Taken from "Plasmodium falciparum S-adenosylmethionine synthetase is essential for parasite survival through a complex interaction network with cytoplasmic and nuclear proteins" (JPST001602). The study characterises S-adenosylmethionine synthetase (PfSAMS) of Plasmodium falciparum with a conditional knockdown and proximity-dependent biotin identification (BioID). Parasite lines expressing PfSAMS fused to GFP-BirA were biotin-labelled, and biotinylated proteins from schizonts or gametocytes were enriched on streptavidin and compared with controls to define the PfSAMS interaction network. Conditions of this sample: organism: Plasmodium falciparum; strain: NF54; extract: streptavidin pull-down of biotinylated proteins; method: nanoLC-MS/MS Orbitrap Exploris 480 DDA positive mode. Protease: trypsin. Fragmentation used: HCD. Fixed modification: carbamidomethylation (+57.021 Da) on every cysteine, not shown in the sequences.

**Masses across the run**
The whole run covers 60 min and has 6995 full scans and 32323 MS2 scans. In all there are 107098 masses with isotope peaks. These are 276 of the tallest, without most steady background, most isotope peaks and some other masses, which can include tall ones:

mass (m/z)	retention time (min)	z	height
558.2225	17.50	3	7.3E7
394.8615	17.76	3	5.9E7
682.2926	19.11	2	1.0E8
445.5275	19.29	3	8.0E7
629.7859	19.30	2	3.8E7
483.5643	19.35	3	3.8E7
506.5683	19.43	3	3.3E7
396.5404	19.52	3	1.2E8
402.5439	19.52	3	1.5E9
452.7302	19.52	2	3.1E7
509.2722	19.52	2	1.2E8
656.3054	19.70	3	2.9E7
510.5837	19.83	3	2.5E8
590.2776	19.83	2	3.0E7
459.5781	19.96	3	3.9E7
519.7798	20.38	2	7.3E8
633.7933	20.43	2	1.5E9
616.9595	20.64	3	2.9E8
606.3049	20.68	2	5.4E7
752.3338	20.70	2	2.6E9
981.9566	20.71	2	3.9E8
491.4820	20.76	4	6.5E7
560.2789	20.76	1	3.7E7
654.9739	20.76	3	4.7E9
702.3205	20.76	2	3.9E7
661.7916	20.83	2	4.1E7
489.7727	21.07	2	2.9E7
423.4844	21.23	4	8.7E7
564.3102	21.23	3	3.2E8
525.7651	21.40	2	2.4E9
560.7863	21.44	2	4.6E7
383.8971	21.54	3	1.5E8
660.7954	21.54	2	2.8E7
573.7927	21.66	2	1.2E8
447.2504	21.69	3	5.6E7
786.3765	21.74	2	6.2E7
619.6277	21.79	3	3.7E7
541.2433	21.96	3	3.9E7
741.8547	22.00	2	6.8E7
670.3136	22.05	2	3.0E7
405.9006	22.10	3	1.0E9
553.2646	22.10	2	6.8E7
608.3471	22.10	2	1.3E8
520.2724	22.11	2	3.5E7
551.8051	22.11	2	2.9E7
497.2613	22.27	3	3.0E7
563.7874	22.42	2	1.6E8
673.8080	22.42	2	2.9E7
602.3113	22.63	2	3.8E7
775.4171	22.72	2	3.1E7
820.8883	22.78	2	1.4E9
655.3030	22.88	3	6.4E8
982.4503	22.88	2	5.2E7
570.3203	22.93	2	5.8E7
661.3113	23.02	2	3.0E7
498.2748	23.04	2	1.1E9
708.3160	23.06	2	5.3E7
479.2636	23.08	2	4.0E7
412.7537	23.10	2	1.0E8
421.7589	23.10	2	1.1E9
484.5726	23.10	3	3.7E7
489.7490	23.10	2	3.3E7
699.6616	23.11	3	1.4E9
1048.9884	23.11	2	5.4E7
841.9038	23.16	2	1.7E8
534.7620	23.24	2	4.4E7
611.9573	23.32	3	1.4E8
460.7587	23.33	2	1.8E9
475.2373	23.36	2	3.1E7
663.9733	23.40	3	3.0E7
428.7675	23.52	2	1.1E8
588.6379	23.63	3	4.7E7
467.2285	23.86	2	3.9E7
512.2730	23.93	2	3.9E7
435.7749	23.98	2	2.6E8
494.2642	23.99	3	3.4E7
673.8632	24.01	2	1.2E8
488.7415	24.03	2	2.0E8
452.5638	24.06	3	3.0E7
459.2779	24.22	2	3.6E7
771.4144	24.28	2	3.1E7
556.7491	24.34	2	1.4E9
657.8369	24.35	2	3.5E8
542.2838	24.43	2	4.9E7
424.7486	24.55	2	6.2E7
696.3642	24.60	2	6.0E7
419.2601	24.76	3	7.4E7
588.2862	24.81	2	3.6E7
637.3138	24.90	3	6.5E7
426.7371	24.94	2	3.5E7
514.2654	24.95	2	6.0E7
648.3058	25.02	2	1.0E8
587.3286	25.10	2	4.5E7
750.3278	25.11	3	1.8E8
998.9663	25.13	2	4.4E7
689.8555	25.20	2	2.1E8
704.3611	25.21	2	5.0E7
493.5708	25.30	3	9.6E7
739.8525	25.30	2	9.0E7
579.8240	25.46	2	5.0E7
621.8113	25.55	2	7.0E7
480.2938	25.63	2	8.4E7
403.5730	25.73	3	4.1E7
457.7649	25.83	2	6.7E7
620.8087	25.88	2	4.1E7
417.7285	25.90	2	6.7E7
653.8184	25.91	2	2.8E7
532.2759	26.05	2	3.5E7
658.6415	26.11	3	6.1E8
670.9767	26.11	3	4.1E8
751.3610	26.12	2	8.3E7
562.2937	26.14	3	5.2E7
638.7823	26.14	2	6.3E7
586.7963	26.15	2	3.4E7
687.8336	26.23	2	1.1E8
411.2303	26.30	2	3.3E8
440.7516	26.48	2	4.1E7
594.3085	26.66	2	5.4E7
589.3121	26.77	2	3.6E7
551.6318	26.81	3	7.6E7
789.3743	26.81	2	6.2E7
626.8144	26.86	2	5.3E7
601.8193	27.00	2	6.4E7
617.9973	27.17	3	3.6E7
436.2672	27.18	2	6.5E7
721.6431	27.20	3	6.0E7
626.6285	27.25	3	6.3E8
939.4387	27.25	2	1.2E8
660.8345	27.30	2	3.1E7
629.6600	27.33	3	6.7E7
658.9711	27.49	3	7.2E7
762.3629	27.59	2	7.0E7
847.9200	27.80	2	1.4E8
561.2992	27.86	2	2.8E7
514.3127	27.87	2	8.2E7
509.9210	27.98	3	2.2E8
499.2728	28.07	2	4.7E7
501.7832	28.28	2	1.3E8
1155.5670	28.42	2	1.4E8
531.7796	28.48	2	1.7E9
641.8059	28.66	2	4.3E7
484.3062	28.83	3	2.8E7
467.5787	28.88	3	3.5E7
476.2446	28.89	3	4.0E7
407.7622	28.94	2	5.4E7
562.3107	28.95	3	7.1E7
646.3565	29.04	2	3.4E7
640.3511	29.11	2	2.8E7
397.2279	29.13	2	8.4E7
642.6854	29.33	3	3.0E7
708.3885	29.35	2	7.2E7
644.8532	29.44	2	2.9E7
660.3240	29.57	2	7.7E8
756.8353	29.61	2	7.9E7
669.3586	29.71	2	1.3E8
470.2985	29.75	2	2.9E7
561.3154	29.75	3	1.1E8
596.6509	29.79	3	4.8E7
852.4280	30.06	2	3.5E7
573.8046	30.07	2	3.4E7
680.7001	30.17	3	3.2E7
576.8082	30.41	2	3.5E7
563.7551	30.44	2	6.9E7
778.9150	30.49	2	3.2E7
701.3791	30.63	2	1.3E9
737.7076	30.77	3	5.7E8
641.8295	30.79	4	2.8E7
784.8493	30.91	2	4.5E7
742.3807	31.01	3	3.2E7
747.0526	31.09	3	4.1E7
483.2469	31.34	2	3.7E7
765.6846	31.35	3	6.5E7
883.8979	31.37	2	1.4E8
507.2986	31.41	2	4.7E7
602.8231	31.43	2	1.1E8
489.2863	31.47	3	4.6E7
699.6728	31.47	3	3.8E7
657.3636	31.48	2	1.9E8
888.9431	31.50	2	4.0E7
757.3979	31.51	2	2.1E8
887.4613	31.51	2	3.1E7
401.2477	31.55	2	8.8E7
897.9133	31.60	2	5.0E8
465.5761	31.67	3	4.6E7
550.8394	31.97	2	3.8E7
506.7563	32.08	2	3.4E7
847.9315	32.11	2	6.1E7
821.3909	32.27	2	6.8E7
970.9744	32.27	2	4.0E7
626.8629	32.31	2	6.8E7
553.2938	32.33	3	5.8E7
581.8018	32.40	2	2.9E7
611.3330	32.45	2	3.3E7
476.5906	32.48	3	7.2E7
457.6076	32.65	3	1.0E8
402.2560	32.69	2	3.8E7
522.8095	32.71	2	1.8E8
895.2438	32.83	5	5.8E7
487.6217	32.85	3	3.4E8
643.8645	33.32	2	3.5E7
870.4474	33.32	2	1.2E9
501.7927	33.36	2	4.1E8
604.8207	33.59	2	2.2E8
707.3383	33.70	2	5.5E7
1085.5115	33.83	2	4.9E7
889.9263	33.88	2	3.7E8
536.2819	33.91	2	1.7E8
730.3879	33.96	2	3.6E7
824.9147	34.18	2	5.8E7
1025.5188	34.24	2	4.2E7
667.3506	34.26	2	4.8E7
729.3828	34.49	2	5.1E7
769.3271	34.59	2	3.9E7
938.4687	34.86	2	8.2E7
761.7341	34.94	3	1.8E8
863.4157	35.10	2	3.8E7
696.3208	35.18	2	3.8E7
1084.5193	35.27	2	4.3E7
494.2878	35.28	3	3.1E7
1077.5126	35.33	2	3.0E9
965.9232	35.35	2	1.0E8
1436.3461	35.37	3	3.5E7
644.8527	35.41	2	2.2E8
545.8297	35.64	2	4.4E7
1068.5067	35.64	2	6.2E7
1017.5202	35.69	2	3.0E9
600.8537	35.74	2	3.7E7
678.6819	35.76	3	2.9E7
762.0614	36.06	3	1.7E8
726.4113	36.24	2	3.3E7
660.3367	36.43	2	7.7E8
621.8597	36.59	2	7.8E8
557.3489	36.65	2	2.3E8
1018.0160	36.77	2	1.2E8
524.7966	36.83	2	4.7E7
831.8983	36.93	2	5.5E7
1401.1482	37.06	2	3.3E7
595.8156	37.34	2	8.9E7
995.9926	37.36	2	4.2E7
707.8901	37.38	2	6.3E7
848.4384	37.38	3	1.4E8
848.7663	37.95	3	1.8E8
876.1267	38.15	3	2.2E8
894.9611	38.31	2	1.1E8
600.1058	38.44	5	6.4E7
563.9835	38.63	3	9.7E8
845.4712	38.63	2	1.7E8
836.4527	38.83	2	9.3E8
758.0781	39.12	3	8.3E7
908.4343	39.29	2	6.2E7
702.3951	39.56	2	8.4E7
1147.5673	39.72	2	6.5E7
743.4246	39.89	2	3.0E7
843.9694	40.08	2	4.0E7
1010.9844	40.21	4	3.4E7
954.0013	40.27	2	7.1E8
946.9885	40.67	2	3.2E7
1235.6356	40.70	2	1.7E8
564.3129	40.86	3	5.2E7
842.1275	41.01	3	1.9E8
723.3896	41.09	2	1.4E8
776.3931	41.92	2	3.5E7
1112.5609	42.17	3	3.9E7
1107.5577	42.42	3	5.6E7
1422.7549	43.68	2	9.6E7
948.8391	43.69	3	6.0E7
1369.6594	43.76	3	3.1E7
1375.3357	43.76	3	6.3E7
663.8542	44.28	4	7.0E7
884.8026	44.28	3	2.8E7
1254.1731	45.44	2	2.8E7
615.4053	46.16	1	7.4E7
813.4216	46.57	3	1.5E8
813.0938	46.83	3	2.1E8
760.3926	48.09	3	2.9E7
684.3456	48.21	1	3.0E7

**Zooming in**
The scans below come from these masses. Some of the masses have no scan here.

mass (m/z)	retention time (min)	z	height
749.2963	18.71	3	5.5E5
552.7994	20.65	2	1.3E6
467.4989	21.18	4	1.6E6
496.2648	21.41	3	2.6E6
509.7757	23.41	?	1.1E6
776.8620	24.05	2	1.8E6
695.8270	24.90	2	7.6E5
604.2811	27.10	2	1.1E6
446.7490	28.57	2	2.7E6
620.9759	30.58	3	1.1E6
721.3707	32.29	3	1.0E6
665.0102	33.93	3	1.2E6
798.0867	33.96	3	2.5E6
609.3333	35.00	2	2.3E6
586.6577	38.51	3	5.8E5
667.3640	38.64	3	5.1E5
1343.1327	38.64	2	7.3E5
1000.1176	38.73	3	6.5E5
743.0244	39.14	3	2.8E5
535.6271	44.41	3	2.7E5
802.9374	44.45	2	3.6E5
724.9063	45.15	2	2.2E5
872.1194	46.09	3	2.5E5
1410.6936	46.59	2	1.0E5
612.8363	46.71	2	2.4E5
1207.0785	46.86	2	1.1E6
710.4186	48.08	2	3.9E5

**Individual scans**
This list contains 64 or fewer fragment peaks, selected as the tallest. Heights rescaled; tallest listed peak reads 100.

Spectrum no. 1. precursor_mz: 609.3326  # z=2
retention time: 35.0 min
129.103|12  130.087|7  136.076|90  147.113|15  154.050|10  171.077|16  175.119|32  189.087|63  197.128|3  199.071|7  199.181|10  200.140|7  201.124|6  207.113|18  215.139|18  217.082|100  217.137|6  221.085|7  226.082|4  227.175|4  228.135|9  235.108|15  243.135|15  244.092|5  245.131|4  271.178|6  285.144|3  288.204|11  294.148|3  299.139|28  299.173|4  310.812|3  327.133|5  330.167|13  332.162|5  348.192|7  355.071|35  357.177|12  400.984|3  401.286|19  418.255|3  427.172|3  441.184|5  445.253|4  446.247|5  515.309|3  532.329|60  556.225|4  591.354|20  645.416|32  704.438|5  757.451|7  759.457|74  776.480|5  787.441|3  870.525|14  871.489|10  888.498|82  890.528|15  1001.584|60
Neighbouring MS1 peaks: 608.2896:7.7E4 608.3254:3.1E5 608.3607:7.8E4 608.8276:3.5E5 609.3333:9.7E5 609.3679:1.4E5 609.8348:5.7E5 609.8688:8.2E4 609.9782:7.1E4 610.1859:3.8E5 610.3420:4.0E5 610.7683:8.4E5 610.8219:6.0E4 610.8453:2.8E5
Peptide: SELENIMLIR
Est. probability: 99%
Annotated peaks:
mz,ion
175.12,y1
189.09,a2
199.07,b2-H2O
199.18,int. LI-CO
200.14,int. NI-CO
215.14,int. EL-CO
217.08,b2
217.14,int. IM-CO
226.08,int. EN-H2O
227.18,int. LI
228.14,int. NI
243.14,int. EL
244.09,int. EN
245.13,int. IM
271.18,y2-NH3
288.20,y2
330.17,b3
357.18,int. LEN
401.29,y3
532.33,y4
556.23,b5-NH3
645.42,y5
759.46,y6
888.50,y7
1001.58,y8

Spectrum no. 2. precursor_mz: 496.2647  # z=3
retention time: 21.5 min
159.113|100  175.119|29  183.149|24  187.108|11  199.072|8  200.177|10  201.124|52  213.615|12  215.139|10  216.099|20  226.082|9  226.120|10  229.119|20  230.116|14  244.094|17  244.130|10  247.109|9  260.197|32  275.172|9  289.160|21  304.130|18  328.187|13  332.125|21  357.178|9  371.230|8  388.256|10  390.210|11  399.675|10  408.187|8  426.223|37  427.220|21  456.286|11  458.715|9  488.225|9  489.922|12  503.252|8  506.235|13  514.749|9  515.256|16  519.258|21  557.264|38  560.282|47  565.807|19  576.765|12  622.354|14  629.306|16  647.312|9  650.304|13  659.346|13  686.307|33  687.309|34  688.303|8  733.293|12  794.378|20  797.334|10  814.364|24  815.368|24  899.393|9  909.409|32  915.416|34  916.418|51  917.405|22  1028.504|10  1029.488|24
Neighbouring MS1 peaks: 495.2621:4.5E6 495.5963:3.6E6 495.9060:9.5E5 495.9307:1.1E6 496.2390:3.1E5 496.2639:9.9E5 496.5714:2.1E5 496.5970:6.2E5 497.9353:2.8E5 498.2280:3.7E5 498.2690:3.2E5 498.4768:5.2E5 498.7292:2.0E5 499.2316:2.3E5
Peptide: unidentified
A peptide near this m/z would explain some peaks: KVDILTQEMHNR (3+, m/z 495.26): y1 175.12, y2 289.16, y3 426.22, y4 557.26, y5 686.31, y6 814.36, y7 915.42

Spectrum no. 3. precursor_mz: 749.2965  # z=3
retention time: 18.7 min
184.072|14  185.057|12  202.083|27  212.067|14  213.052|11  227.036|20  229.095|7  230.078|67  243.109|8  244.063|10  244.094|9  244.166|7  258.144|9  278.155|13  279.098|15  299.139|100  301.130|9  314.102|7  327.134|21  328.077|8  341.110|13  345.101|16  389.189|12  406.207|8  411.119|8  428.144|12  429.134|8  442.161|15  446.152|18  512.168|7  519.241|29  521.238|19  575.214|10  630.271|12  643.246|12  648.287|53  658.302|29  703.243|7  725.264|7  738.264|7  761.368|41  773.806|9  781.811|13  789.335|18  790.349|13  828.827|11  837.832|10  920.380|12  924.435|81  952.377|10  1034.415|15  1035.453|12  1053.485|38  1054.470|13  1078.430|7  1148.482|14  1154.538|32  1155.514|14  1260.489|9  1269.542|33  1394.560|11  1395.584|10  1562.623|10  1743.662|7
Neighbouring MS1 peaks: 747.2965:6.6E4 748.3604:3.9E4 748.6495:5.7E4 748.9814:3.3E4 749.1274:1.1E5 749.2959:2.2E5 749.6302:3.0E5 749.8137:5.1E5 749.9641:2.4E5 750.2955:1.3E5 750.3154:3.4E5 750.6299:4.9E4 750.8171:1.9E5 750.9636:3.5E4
Peptide: YYDNQGNNENNMMHDQMK
Est. probability: 99%
Annotated peaks:
mz,ion
278.16,y2
299.14,a2
327.13,b2
389.19,y3-NH3
406.21,y3
442.16,b3
521.24,y4
658.30,y5
781.81,y13 2+
789.34,y6
920.38,y7
1034.42,y8
1148.48,y9
1260.49,y10-NH3
1562.62,y13
Apparently also in the isolation window: NDDTEYIENEEK (2+, m/z 749.81): b2 230.08, b4 446.15, y4 519.24, y5 648.29, y6 761.37, y7 924.44, y10 1269.54

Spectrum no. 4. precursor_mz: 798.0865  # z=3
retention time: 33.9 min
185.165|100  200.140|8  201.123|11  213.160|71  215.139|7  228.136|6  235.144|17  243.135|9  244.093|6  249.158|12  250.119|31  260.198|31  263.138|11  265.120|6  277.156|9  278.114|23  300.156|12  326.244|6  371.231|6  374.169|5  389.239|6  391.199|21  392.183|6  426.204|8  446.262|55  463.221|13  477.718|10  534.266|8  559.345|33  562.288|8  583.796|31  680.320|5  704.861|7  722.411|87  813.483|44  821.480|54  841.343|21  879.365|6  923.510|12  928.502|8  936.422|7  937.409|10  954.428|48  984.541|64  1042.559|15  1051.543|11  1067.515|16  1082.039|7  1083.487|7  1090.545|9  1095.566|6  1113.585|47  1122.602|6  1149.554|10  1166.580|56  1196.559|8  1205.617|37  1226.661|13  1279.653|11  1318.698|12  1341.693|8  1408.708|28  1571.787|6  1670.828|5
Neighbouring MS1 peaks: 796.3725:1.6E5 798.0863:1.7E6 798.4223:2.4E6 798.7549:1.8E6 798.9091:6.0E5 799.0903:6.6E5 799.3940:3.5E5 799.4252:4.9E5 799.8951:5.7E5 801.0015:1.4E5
Peptide: VLLGTHTSNQDLEYVYIGEIK
Est. probability: 99%
Annotated peaks:
mz,ion
185.17,a2
213.16,b2
215.14,int. LE-CO
235.14,int. YV-CO
243.14,int. LE
244.09,int. QD
249.16,int. YI-CO
260.20,y2
263.14,int. YV
277.16,int. YI
300.16,int. IGE
326.24,b3
371.23,y3-H2O
374.17,int. EYV-H2O
389.24,y3
392.18,int. EYV
426.20,int. YVY
446.26,y4
463.22,int. YIGE
559.35,y5
583.80,b11 2+
704.86,b13 2+
722.41,b7
821.48,y7
923.51,b9
984.54,y8
1051.54,b10
1082.04,y19-NH3 2+
1090.55,y19 2+
1095.57,y9-H2O
1113.59,y9
1149.55,b11-NH3
1166.58,b11
1226.66,y10
1279.65,b12
1341.69,y11
1408.71,b13
1571.79,b14
1670.83,b15

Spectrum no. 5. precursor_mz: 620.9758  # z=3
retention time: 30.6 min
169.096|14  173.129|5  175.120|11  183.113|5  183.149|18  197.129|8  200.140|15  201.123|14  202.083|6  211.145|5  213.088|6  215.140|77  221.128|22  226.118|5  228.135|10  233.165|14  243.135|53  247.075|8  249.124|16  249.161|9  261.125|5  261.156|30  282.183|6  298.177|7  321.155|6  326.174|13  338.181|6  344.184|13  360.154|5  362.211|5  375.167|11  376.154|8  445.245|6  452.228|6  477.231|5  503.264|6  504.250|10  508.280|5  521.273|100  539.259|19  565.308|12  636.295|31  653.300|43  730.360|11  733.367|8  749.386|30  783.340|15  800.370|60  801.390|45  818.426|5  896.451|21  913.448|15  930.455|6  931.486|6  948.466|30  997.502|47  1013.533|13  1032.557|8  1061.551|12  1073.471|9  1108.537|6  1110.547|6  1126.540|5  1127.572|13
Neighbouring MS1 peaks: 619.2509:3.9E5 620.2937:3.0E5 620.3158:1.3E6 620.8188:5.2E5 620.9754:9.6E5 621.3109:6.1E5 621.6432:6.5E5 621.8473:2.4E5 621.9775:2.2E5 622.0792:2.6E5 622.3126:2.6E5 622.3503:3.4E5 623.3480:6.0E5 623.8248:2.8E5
Peptide: KLTEEEAFLFNSNYR
Est. probability: 99%
Annotated peaks:
mz,ion
175.12,y1
261.13,y4-H2O 2+
321.16,y2-NH3
338.18,y2
452.23,y3
539.26,y4
653.30,y5
730.36,b6
783.34,y6-NH3
800.37,y6
801.39,b7
913.45,y7
930.46,b8-H2O
948.47,b8
1061.55,b9
Apparently also in the isolation window: LETFLDPYNK (2+, m/z 620.32): b2 243.14, y2 261.16, b3 344.18, y4 521.27, y5 636.30, y6 749.39, y7 896.45, y8 997.50, y9 1126.54

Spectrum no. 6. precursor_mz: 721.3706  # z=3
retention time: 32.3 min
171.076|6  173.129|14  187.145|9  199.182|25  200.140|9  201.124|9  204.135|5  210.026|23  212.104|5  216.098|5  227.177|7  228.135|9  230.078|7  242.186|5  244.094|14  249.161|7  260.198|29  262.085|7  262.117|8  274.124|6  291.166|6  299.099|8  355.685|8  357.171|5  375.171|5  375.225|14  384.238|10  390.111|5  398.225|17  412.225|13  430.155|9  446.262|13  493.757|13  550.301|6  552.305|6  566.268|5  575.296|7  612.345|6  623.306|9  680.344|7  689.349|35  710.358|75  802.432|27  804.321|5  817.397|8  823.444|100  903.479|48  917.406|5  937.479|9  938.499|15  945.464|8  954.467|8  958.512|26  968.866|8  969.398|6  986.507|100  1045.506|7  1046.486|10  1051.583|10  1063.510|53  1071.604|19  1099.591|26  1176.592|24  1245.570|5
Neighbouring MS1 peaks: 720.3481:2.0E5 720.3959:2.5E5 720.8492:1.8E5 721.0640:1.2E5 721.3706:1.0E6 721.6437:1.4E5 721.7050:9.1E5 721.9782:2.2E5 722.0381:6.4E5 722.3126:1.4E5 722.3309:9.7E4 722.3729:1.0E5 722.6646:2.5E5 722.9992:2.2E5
Peptide: NIRPNDLYLCTLNEADLK
Est. probability: 99%
Annotated peaks:
mz,ion
200.14,a2
212.10,int. PN
216.10,int. NE-CO
228.14,b2
230.08,int. ND
242.19,y2-H2O
244.09,int. NE
260.20,y2
262.09,int. CT
274.12,int. LC
355.69,b6 2+
375.17,int. LCT
375.23,y3
384.24,b3
412.23,b7 2+
430.16,int. NEAD
446.26,y4
493.76,b8 2+
550.30,b9 2+
689.35,y6
710.36,b6
802.43,y7
823.44,b7
903.48,y8
958.51,a8
986.51,b8
1045.51,y9-H2O
1046.49,y9-NH3
1063.51,y9
1071.60,a9
1099.59,b9
1176.59,y10

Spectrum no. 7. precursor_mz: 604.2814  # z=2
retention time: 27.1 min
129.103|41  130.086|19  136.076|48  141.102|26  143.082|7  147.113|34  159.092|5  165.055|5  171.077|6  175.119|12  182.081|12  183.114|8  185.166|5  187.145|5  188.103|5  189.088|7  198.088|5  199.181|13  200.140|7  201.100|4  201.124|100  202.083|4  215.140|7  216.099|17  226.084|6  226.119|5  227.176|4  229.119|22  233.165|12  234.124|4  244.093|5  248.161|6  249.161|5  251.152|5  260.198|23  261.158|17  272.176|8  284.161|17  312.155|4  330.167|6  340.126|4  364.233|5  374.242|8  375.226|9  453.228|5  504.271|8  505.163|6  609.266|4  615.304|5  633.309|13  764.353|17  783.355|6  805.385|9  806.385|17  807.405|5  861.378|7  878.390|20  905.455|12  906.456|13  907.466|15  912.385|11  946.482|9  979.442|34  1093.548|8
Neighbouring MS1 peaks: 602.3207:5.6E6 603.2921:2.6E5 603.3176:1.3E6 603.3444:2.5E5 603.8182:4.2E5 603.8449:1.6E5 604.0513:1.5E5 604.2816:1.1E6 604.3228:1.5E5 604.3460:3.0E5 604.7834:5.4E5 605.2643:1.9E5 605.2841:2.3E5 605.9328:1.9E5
Peptide: DLTNMEEDLK
Est. probability: 99%
Annotated peaks:
mz,ion
129.10,y1-H2O
130.09,y1-NH3
147.11,y1
187.15,int. LT-CO
188.10,int. TN-CO
198.09,int. TN-H2O
201.12,a2
215.14,int. LT
216.10,int. TN
229.12,b2
260.20,y2
312.16,b3-H2O
330.17,b3
375.23,y3
504.27,y4
505.16,int. MEED
615.30,y5-H2O
633.31,y5
764.35,y6
861.38,y7-NH3
878.39,y7
979.44,y8

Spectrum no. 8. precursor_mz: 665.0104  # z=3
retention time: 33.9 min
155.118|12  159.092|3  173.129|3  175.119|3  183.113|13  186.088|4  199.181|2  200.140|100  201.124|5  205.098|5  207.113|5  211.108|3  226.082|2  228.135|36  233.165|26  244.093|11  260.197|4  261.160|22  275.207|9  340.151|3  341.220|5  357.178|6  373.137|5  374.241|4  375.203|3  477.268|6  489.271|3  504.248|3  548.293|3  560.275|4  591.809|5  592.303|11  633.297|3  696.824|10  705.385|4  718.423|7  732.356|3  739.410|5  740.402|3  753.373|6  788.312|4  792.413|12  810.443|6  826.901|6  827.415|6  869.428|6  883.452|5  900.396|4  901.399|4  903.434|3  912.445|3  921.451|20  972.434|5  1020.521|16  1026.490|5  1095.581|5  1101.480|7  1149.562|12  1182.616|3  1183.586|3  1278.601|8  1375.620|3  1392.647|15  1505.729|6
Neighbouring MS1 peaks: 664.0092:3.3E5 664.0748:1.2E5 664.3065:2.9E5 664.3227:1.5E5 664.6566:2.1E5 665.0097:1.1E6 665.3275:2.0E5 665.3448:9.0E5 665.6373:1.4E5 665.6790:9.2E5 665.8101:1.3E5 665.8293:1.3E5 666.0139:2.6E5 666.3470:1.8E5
Peptide: NILFINEEVESIDSDKK
Est. probability: 99%
Annotated peaks:
mz,ion
173.13,int. SI-CO
183.11,int. SI-H2O
200.14,a2
201.12,int. SI
211.11,b2-NH3
226.08,int. NE-H2O
228.14,b2
233.17,int. LF-CO
244.09,int. NE
261.16,int. LF
275.21,y2
341.22,b3
357.18,int. INE
373.14,int. NEE
374.24,int. ILF
375.20,int. FIN
477.27,y4
504.25,int. FINE
592.30,y5
696.82,y12 2+
705.39,y6
753.37,y13 2+
792.41,y7
826.90,y14 2+
827.42,b7-NH3
883.45,y15 2+
903.43,y8-H2O
921.45,y8
1020.52,y9
1149.56,y10
1183.59,b10-H2O
1278.60,y11
1375.62,y12-NH3
1392.65,y12
1505.73,y13

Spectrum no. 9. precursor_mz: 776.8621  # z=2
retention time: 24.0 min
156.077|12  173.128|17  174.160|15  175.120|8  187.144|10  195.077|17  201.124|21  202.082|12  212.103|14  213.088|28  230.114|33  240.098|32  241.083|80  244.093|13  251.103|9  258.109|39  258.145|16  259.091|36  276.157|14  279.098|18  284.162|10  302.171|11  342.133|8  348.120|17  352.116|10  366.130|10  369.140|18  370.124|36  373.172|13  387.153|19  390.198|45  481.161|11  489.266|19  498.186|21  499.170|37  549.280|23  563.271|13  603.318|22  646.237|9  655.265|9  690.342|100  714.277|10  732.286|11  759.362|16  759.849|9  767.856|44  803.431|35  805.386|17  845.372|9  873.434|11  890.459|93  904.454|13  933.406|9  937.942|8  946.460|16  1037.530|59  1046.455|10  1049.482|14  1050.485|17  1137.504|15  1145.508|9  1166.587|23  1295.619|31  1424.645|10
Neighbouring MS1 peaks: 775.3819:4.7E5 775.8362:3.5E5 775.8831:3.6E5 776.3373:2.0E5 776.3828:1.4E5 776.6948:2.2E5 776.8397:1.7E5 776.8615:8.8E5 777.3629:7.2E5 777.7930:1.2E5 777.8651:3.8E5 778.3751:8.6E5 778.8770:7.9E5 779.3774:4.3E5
Peptide: QEEEFSISNVNEK
Est. probability: 99%
Annotated peaks:
mz,ion
173.13,int. SI-CO
201.12,int. SI
202.08,int. SN
230.11,a2
240.10,b2-H2O
241.08,b2-NH3
244.09,int. NE
258.11,b2
258.15,y2-H2O
259.09,int. EE
276.16,y2
369.14,b3-H2O
370.12,b3-NH3
373.17,y3-NH3
387.15,b3
390.20,y3
489.27,y4
498.19,b4-H2O
499.17,b4-NH3
603.32,y5
646.24,b5-NH3
690.34,y6
732.29,b6-H2O
767.86,precursor-H2O 2+
803.43,y7
845.37,b7-H2O
873.43,y8-NH3
890.46,y8
1037.53,y9
1046.46,b9-H2O
1145.51,b10-H2O
1166.59,y10
1295.62,y11
1424.65,y12

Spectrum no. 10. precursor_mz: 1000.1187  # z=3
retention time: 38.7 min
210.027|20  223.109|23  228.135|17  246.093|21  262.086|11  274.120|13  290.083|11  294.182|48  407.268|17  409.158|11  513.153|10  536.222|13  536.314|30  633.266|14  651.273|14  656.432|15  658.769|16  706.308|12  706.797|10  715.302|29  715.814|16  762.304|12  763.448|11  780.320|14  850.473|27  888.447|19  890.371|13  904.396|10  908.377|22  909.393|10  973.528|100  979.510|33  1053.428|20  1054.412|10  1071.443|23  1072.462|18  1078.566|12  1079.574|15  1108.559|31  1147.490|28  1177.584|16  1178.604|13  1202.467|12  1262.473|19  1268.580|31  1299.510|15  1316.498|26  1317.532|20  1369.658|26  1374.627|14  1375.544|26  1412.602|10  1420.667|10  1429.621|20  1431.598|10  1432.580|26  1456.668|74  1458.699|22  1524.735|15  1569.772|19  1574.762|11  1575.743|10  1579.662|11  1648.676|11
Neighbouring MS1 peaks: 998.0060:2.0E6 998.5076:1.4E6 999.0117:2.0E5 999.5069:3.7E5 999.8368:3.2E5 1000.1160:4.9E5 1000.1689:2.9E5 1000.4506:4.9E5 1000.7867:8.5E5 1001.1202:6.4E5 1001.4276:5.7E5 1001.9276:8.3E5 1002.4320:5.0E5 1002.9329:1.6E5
Peptide: EDDKYEQYMNLLSTCEESNIEIFK
Est. probability: 99%
Annotated peaks:
mz,ion
228.14,int. NL
246.09,int. MN
262.09,int. TC
290.08,int. CE
294.18,y2
407.27,y3
409.16,int. YMN
536.22,b8 2+
536.31,y4
633.27,b5-H2O
651.27,b5
658.77,b10 2+
706.31,b11-H2O 2+
706.80,b11-NH3 2+
715.30,b11 2+
762.30,b6-H2O
763.45,y6
780.32,b6
850.47,y7
890.37,b7-H2O
908.38,b7
979.51,y8
1053.43,b8-H2O
1054.41,b8-NH3
1071.44,b8
1108.56,y9
1202.47,b9
1268.58,y10
1299.51,b10-NH3
1316.50,b10
1369.66,y11
1412.60,b11-NH3
1429.62,b11
1456.67,y12
1569.77,y13

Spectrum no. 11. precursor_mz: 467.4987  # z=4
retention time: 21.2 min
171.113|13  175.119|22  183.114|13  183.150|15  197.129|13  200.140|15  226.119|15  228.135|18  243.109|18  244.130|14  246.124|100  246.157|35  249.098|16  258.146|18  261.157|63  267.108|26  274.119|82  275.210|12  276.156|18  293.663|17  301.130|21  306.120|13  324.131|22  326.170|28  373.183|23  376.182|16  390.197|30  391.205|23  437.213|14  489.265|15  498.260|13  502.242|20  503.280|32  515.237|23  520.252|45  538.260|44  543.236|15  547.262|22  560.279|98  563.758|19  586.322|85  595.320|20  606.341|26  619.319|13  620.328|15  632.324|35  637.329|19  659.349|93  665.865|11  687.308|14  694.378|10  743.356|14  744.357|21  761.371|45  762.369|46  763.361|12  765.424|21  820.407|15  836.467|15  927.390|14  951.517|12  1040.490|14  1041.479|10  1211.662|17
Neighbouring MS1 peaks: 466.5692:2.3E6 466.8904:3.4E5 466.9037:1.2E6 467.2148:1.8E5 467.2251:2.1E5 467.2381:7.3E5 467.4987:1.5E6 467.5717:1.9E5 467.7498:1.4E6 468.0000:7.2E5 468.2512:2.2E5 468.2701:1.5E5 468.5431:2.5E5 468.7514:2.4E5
Peptide: INQYHPSAELKPLDNK
Est. probability: 90%
Annotated peaks:
mz,ion
200.14,a2
228.14,b2
244.13,y2-NH3
261.16,y2
293.66,y5 2+
326.17,int. PLD
376.18,y3
489.27,y4
498.26,int. PSAEL
543.24,int. NQYH
586.32,y5
606.34,y11 2+
632.32,b11-H2O 2+
665.87,y12-H2O 2+
1040.49,b9
1211.66,y11
Apparently also in the isolation window: EHGITVEELNEK (3+, m/z 466.57): b2 267.11, y2 276.16, b3 324.13, y3 390.20, b4 437.21, y4 503.28, b5 538.26, b6 637.33, y6 761.37

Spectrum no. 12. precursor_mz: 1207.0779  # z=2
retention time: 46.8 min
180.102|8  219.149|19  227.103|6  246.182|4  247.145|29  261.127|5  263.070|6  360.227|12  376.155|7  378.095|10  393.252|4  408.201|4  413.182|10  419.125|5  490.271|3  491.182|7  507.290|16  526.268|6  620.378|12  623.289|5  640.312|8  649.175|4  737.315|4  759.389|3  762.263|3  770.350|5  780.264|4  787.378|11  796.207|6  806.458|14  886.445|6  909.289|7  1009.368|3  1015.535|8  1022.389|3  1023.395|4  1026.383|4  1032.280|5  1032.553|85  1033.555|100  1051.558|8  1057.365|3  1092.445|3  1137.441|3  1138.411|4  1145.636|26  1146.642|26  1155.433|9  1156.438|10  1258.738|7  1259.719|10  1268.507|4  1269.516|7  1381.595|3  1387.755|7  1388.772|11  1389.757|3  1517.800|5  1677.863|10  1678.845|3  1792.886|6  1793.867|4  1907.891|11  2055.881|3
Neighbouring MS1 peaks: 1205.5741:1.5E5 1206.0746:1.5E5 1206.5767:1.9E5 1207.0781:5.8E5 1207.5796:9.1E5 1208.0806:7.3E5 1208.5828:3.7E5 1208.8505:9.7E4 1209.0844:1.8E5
Peptide: VFIM[Oxidation]DDCEEIIPEWLNFVK
Est. probability: 99%
Annotated peaks:
mz,ion
219.15,a2
227.10,int. PE
246.18,y2
247.15,b2
261.13,int. IM[Oxidation]
263.07,int. M[Oxidation]D
360.23,b3
376.16,int. IM[Oxidation]D
378.10,int. M[Oxidation]DD
393.25,y3
413.18,int. PEW
419.13,int. CEE
490.27,y4-NH3
491.18,int. IM[Oxidation]DD
507.29,y4
526.27,int. IPEW
620.38,y5
640.31,int. PEWLN
737.32,b6
787.38,int. PEWLNF
806.46,y6
1015.54,y8-NH3
1026.38,b8
1032.55,y8
1033.56,y8 iso1
1137.44,b9-H2O
1145.64,y9
1146.64,y9 iso1
1155.43,b9
1156.44,b9 iso1
1258.74,y10
1268.51,b10
1381.60,b11
1387.76,y11

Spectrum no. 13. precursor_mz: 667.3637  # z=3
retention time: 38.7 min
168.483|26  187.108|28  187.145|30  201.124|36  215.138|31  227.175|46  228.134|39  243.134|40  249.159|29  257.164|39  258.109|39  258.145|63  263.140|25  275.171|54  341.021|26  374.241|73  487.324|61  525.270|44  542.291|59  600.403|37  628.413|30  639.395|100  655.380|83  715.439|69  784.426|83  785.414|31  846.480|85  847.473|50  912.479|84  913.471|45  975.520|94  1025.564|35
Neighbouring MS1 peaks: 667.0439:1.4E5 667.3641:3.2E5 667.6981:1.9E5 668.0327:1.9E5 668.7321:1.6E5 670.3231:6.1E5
Peptide: KIDANIEQLEMDLLVQK
Est. probability: 99%
Annotated peaks:
mz,ion
215.14,int. IE-CO
227.18,int. LL
228.13,int. NI
243.13,int. IE
258.11,int. EQ
258.15,y2-NH3
263.14,b5-NH3 2+
275.17,y2
374.24,y3
487.32,y4
525.27,b5-NH3
542.29,b5
600.40,y5
655.38,b6
715.44,y6
784.43,b7
846.48,y7
912.48,b8
975.52,y8
1025.56,b9

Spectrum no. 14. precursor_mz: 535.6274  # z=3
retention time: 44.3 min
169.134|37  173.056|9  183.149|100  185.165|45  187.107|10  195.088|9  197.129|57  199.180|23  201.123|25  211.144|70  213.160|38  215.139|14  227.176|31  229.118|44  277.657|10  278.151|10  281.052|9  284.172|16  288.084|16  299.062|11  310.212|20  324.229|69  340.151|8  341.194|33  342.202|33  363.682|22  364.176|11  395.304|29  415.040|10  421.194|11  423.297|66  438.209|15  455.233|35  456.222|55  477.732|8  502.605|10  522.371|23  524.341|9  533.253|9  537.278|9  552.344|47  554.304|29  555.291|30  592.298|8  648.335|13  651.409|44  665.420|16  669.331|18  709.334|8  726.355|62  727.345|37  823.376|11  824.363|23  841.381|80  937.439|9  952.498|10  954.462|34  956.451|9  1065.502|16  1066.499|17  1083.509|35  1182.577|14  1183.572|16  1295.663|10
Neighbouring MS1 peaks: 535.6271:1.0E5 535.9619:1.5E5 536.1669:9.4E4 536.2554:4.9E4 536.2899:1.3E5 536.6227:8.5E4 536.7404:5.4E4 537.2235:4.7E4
Peptide: VPILVELDGDVNGHK
Est. probability: 99%
Annotated peaks:
mz,ion
169.13,a2
173.06,int. DG
183.15,int. PI-CO
185.17,int. LV-CO
195.09,int. GH
197.13,b2
199.18,int. IL-CO
201.12,int. VE-CO
211.14,int. PI
213.16,int. LV
227.18,int. IL
229.12,int. VE
277.66,y5 2+
284.17,y2
288.08,int. DGD
310.21,b3
324.23,int. PIL
341.19,y3
342.20,int. LVE
363.68,y7 2+
395.30,a4
421.19,y8 2+
423.30,b4
438.21,y4-NH3
455.23,y4
477.73,y9 2+
502.61,y14 3+
522.37,b5
533.25,y10-H2O 2+
537.28,y5-NH3
552.34,int. PILVE
554.30,y5
648.34,y12 2+
651.41,b6
665.42,int. PILVEL
669.33,y6
709.33,y7-NH3
726.36,y7
823.38,y8-H2O
841.38,y8
937.44,y9-NH3
954.46,y9
1065.50,y10-H2O
1066.50,y10-H2O iso1
1083.51,y10
1182.58,y11
1183.57,y11 iso1
1295.66,y12

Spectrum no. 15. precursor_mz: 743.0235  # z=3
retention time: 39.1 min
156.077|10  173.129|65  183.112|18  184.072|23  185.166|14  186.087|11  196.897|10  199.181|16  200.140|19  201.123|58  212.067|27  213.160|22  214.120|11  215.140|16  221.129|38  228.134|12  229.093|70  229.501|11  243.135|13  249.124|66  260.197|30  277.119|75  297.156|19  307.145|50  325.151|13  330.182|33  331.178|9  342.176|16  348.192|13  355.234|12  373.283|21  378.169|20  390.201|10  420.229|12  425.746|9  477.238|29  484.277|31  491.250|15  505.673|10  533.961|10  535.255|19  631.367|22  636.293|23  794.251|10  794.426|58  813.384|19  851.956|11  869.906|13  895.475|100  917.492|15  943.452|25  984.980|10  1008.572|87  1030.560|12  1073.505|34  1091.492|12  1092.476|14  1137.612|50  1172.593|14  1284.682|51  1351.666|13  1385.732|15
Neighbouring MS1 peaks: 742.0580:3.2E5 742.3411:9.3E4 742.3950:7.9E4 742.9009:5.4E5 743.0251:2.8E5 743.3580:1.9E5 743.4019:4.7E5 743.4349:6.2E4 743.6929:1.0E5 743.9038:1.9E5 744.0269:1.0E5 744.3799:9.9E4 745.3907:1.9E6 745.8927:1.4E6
Peptide: NNIFISDHNVYDFLDICK
Est. probability: 90%
Annotated peaks:
mz,ion
212.07,b2-NH3
229.09,b2
307.15,y2
325.15,b3-NH3
342.18,b3
420.23,y3
535.26,y4
869.91,y14 2+
943.45,y15 2+
1073.51,y8
Apparently also in the isolation window: VTFELTYEELLK (2+, m/z 742.90): b2 201.12, y2 260.20, b3 348.19, y3 373.28, b4 477.24, y5 631.37, y6 794.43, y7 895.48, y9 1137.61, y10 1284.68, y11 1385.73

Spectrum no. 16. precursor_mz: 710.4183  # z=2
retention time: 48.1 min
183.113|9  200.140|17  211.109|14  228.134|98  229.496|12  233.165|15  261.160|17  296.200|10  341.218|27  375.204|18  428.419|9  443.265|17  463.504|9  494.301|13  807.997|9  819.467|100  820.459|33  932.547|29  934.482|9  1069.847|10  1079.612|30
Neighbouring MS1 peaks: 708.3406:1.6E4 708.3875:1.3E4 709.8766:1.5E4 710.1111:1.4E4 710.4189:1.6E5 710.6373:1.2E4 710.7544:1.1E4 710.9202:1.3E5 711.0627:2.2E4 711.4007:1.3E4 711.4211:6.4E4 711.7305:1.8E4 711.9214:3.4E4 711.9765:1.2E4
Peptide: INIFLPIDSFLK
Est. probability: 90%
Annotated peaks:
mz,ion
200.14,a2
211.11,b2-NH3
228.13,b2
233.17,int. IF-CO
261.16,int. IF
341.22,b3
375.20,int. NIF
494.30,y4
819.47,y7
932.55,y8
1079.61,y9

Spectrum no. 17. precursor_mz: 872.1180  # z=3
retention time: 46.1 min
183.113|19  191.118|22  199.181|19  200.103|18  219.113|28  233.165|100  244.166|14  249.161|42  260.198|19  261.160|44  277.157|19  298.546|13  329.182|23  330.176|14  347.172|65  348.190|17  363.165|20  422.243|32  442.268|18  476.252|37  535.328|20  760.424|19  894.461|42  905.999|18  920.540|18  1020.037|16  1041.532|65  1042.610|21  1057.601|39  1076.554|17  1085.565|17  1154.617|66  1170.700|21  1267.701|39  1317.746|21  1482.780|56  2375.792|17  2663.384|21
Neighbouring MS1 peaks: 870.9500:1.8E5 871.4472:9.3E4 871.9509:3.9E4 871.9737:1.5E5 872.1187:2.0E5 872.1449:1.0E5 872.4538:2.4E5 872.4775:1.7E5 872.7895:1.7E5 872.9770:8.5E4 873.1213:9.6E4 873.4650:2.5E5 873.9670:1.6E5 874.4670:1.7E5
Peptide: FAQVMNNYTDLFIHDGVYLLIK
Est. probability: 90%
Annotated peaks:
mz,ion
191.12,a2
219.11,b2
260.20,y2
347.17,b3
920.54,y8
1057.60,y9
1076.55,y18-NH3 2+
1170.70,y10
1317.75,y11
Apparently also in the isolation window: FISGAILFEETLFQK (2+, m/z 871.98): b2 261.16, b3 348.19, y3 422.24, b5 476.25, y4 535.33, y7 894.46, y8 1041.53, y9 1154.62, y10 1267.70, y13 1482.78

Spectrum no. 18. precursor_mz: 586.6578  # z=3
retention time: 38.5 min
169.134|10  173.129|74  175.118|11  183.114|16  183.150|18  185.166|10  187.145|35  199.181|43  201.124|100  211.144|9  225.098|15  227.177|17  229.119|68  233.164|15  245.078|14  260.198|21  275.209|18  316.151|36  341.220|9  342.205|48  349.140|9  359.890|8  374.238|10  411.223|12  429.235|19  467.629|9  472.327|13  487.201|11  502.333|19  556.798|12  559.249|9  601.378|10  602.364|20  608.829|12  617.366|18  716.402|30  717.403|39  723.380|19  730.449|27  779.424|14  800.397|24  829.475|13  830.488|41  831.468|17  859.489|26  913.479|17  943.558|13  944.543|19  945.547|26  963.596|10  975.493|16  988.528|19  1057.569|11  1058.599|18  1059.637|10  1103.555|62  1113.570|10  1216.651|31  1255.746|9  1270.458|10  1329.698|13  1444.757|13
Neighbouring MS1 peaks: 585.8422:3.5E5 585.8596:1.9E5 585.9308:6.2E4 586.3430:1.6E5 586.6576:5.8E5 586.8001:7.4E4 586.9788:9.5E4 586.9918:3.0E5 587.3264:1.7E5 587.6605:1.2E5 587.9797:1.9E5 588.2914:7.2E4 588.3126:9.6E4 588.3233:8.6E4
Peptide: LSIDLLDEELDNLKK
Est. probability: 99%
Annotated peaks:
mz,ion
173.13,a2
183.11,b2-H2O
201.12,b2
275.21,y2
316.15,int. SID
342.21,int. IDL
411.22,b4-H2O
429.24,b4
502.33,y4
608.83,y10 2+
617.37,y5
730.45,y6
779.42,y13 2+
859.49,y7
988.53,y8
1103.56,y9
1216.65,y10
1444.76,y12

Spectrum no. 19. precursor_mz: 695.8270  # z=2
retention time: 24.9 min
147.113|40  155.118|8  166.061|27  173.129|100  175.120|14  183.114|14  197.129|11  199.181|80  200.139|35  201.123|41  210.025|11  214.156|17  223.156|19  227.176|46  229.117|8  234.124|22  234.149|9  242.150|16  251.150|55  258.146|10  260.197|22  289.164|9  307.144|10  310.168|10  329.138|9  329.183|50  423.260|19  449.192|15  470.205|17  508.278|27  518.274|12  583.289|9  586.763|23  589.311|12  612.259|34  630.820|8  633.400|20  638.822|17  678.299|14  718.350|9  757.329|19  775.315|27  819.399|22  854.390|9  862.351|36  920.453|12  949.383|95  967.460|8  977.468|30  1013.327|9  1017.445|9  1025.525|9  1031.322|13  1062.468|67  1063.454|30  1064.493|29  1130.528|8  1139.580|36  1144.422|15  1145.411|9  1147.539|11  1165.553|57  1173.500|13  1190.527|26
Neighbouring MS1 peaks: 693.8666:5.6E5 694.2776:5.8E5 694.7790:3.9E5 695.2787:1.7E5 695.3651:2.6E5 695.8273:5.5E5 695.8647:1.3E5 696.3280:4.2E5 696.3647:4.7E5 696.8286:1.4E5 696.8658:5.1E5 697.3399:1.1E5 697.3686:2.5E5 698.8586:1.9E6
Peptide: SIQLSSYYCNR
Est. probability: 99%
Annotated peaks:
mz,ion
173.13,a2
175.12,y1
183.11,b2-H2O
201.12,b2
289.16,y2
329.18,b3
449.19,y3
586.76,y9-H2O 2+
612.26,y4
775.32,y5
862.35,y6
949.38,y7
1062.47,y8
1173.50,y9-NH3
1190.53,y9

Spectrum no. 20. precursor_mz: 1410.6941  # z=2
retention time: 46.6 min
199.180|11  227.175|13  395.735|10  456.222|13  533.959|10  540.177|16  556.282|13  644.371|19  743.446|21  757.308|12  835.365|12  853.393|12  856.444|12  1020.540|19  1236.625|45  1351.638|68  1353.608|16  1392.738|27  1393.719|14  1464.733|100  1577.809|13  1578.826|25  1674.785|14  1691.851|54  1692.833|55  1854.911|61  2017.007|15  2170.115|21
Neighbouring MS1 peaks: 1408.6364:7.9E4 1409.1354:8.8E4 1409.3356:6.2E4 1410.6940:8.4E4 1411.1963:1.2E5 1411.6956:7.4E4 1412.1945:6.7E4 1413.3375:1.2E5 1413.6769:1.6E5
Peptide: ILTYCDSLYNIIDSENYVNEILR
Est. probability: 90%
Annotated peaks:
mz,ion
199.18,a2
227.18,b2
540.18,int. TYCD
644.37,y5
743.45,y6
835.37,b7-H2O
1020.54,y8
1236.63,y10
1351.64,y11
1464.73,y12
1577.81,y13
1578.83,y13 iso1
1691.85,y14
1854.91,y15

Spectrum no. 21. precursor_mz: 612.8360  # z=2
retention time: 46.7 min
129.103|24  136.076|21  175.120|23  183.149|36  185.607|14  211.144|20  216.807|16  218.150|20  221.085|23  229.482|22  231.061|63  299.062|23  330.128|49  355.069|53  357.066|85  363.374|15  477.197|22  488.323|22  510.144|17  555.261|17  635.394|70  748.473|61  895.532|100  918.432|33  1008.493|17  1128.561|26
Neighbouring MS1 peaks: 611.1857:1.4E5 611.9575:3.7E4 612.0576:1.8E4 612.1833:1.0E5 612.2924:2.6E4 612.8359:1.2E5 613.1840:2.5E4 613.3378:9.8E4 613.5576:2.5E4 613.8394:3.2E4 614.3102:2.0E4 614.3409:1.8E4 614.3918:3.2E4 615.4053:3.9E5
Peptide: N[Deamidated]DVFIFSILR
Est. probability: 98%
Annotated peaks:
mz,ion
175.12,y1
231.06,b2
330.13,b3
477.20,b4
488.32,y4
635.39,y5
748.47,y6
895.53,y7

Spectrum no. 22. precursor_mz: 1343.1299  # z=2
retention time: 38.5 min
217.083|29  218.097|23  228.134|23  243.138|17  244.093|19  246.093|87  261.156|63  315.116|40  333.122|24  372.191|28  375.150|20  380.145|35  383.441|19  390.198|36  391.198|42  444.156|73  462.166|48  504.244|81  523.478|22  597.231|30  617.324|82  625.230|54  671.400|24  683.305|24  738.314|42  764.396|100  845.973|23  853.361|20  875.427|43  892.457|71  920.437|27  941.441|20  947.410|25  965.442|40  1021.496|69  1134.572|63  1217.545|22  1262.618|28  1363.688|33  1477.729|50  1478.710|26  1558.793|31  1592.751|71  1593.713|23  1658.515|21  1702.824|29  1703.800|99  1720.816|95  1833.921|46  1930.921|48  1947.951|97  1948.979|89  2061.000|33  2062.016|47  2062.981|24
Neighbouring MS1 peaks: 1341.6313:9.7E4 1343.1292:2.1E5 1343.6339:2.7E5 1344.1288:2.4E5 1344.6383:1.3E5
Peptide: NMSEYLNIQDNTQLEQFLNENK
Est. probability: 99%
Annotated peaks:
mz,ion
217.08,int. SE
218.10,a2
228.13,int. LN
244.09,int. QD
246.09,b2
261.16,y2
315.12,b3-H2O
333.12,b3
372.19,y3-H2O
380.15,int. SEY
390.20,y3
391.20,int. YLN
444.16,b4-H2O
462.17,b4
504.24,y4
597.23,a5
617.32,y5
625.23,b5
738.31,b6
764.40,y6
875.43,y7-NH3
892.46,y7
965.44,b8
1021.50,y8
1134.57,y9
1363.69,y11
1477.73,y12
1592.75,y13
1702.82,y14-H2O
1703.80,y14-NH3
1720.82,y14
1833.92,y15
1930.92,y16-NH3
1947.95,y16
2061.00,y17
2062.02,y17 iso1

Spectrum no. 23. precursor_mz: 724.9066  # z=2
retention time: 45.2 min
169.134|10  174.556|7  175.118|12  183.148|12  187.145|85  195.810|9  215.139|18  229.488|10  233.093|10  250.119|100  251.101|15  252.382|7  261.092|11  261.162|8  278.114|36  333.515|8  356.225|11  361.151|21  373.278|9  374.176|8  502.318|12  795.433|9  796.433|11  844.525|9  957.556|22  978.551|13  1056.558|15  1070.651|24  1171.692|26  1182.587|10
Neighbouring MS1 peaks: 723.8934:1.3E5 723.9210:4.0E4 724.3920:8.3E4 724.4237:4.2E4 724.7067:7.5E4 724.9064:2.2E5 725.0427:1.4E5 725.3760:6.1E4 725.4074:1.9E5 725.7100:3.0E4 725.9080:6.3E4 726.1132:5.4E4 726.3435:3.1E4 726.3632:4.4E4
Peptide: NYTLNDLIELIK
Est. probability: 90%
Annotated peaks:
mz,ion
187.15,int. TL-CO
215.14,int. TL
250.12,a2
278.11,b2
361.15,b3-H2O
373.28,y3
502.32,y4
957.56,y8
1070.65,y9
1171.69,y10

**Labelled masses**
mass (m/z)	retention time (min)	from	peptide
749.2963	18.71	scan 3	YYDNQGNNENNMMHDQMK
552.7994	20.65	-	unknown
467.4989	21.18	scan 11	INQYHPSAELKPLDNK
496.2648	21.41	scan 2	unknown
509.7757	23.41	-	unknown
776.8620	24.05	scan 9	QEEEFSISNVNEK
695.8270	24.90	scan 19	SIQLSSYYCNR
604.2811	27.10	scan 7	DLTNMEEDLK
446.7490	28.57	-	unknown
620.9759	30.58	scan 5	KLTEEEAFLFNSNYR
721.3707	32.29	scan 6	NIRPNDLYLCTLNEADLK
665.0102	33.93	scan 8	NILFINEEVESIDSDKK
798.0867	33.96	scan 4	VLLGTHTSNQDLEYVYIGEIK
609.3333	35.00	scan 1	SELENIMLIR
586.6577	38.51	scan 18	LSIDLLDEELDNLKK
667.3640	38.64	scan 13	KIDANIEQLEMDLLVQK
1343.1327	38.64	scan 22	NMSEYLNIQDNTQLEQFLNENK
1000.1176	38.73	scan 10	EDDKYEQYMNLLSTCEESNIEIFK
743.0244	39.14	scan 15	NNIFISDHNVYDFLDICK
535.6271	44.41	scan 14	VPILVELDGDVNGHK
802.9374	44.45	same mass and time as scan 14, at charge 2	VPILVELDGDVNGHK
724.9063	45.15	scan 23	NYTLNDLIELIK
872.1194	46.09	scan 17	FAQVMNNYTDLFIHDGVYLLIK
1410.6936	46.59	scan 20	ILTYCDSLYNIIDSENYVNEILR
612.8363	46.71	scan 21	N[Deamidated]DVFIFSILR
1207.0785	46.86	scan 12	VFIM[Oxidation]DDCEEIIPEWLNFVK
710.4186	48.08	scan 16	INIFLPIDSFLK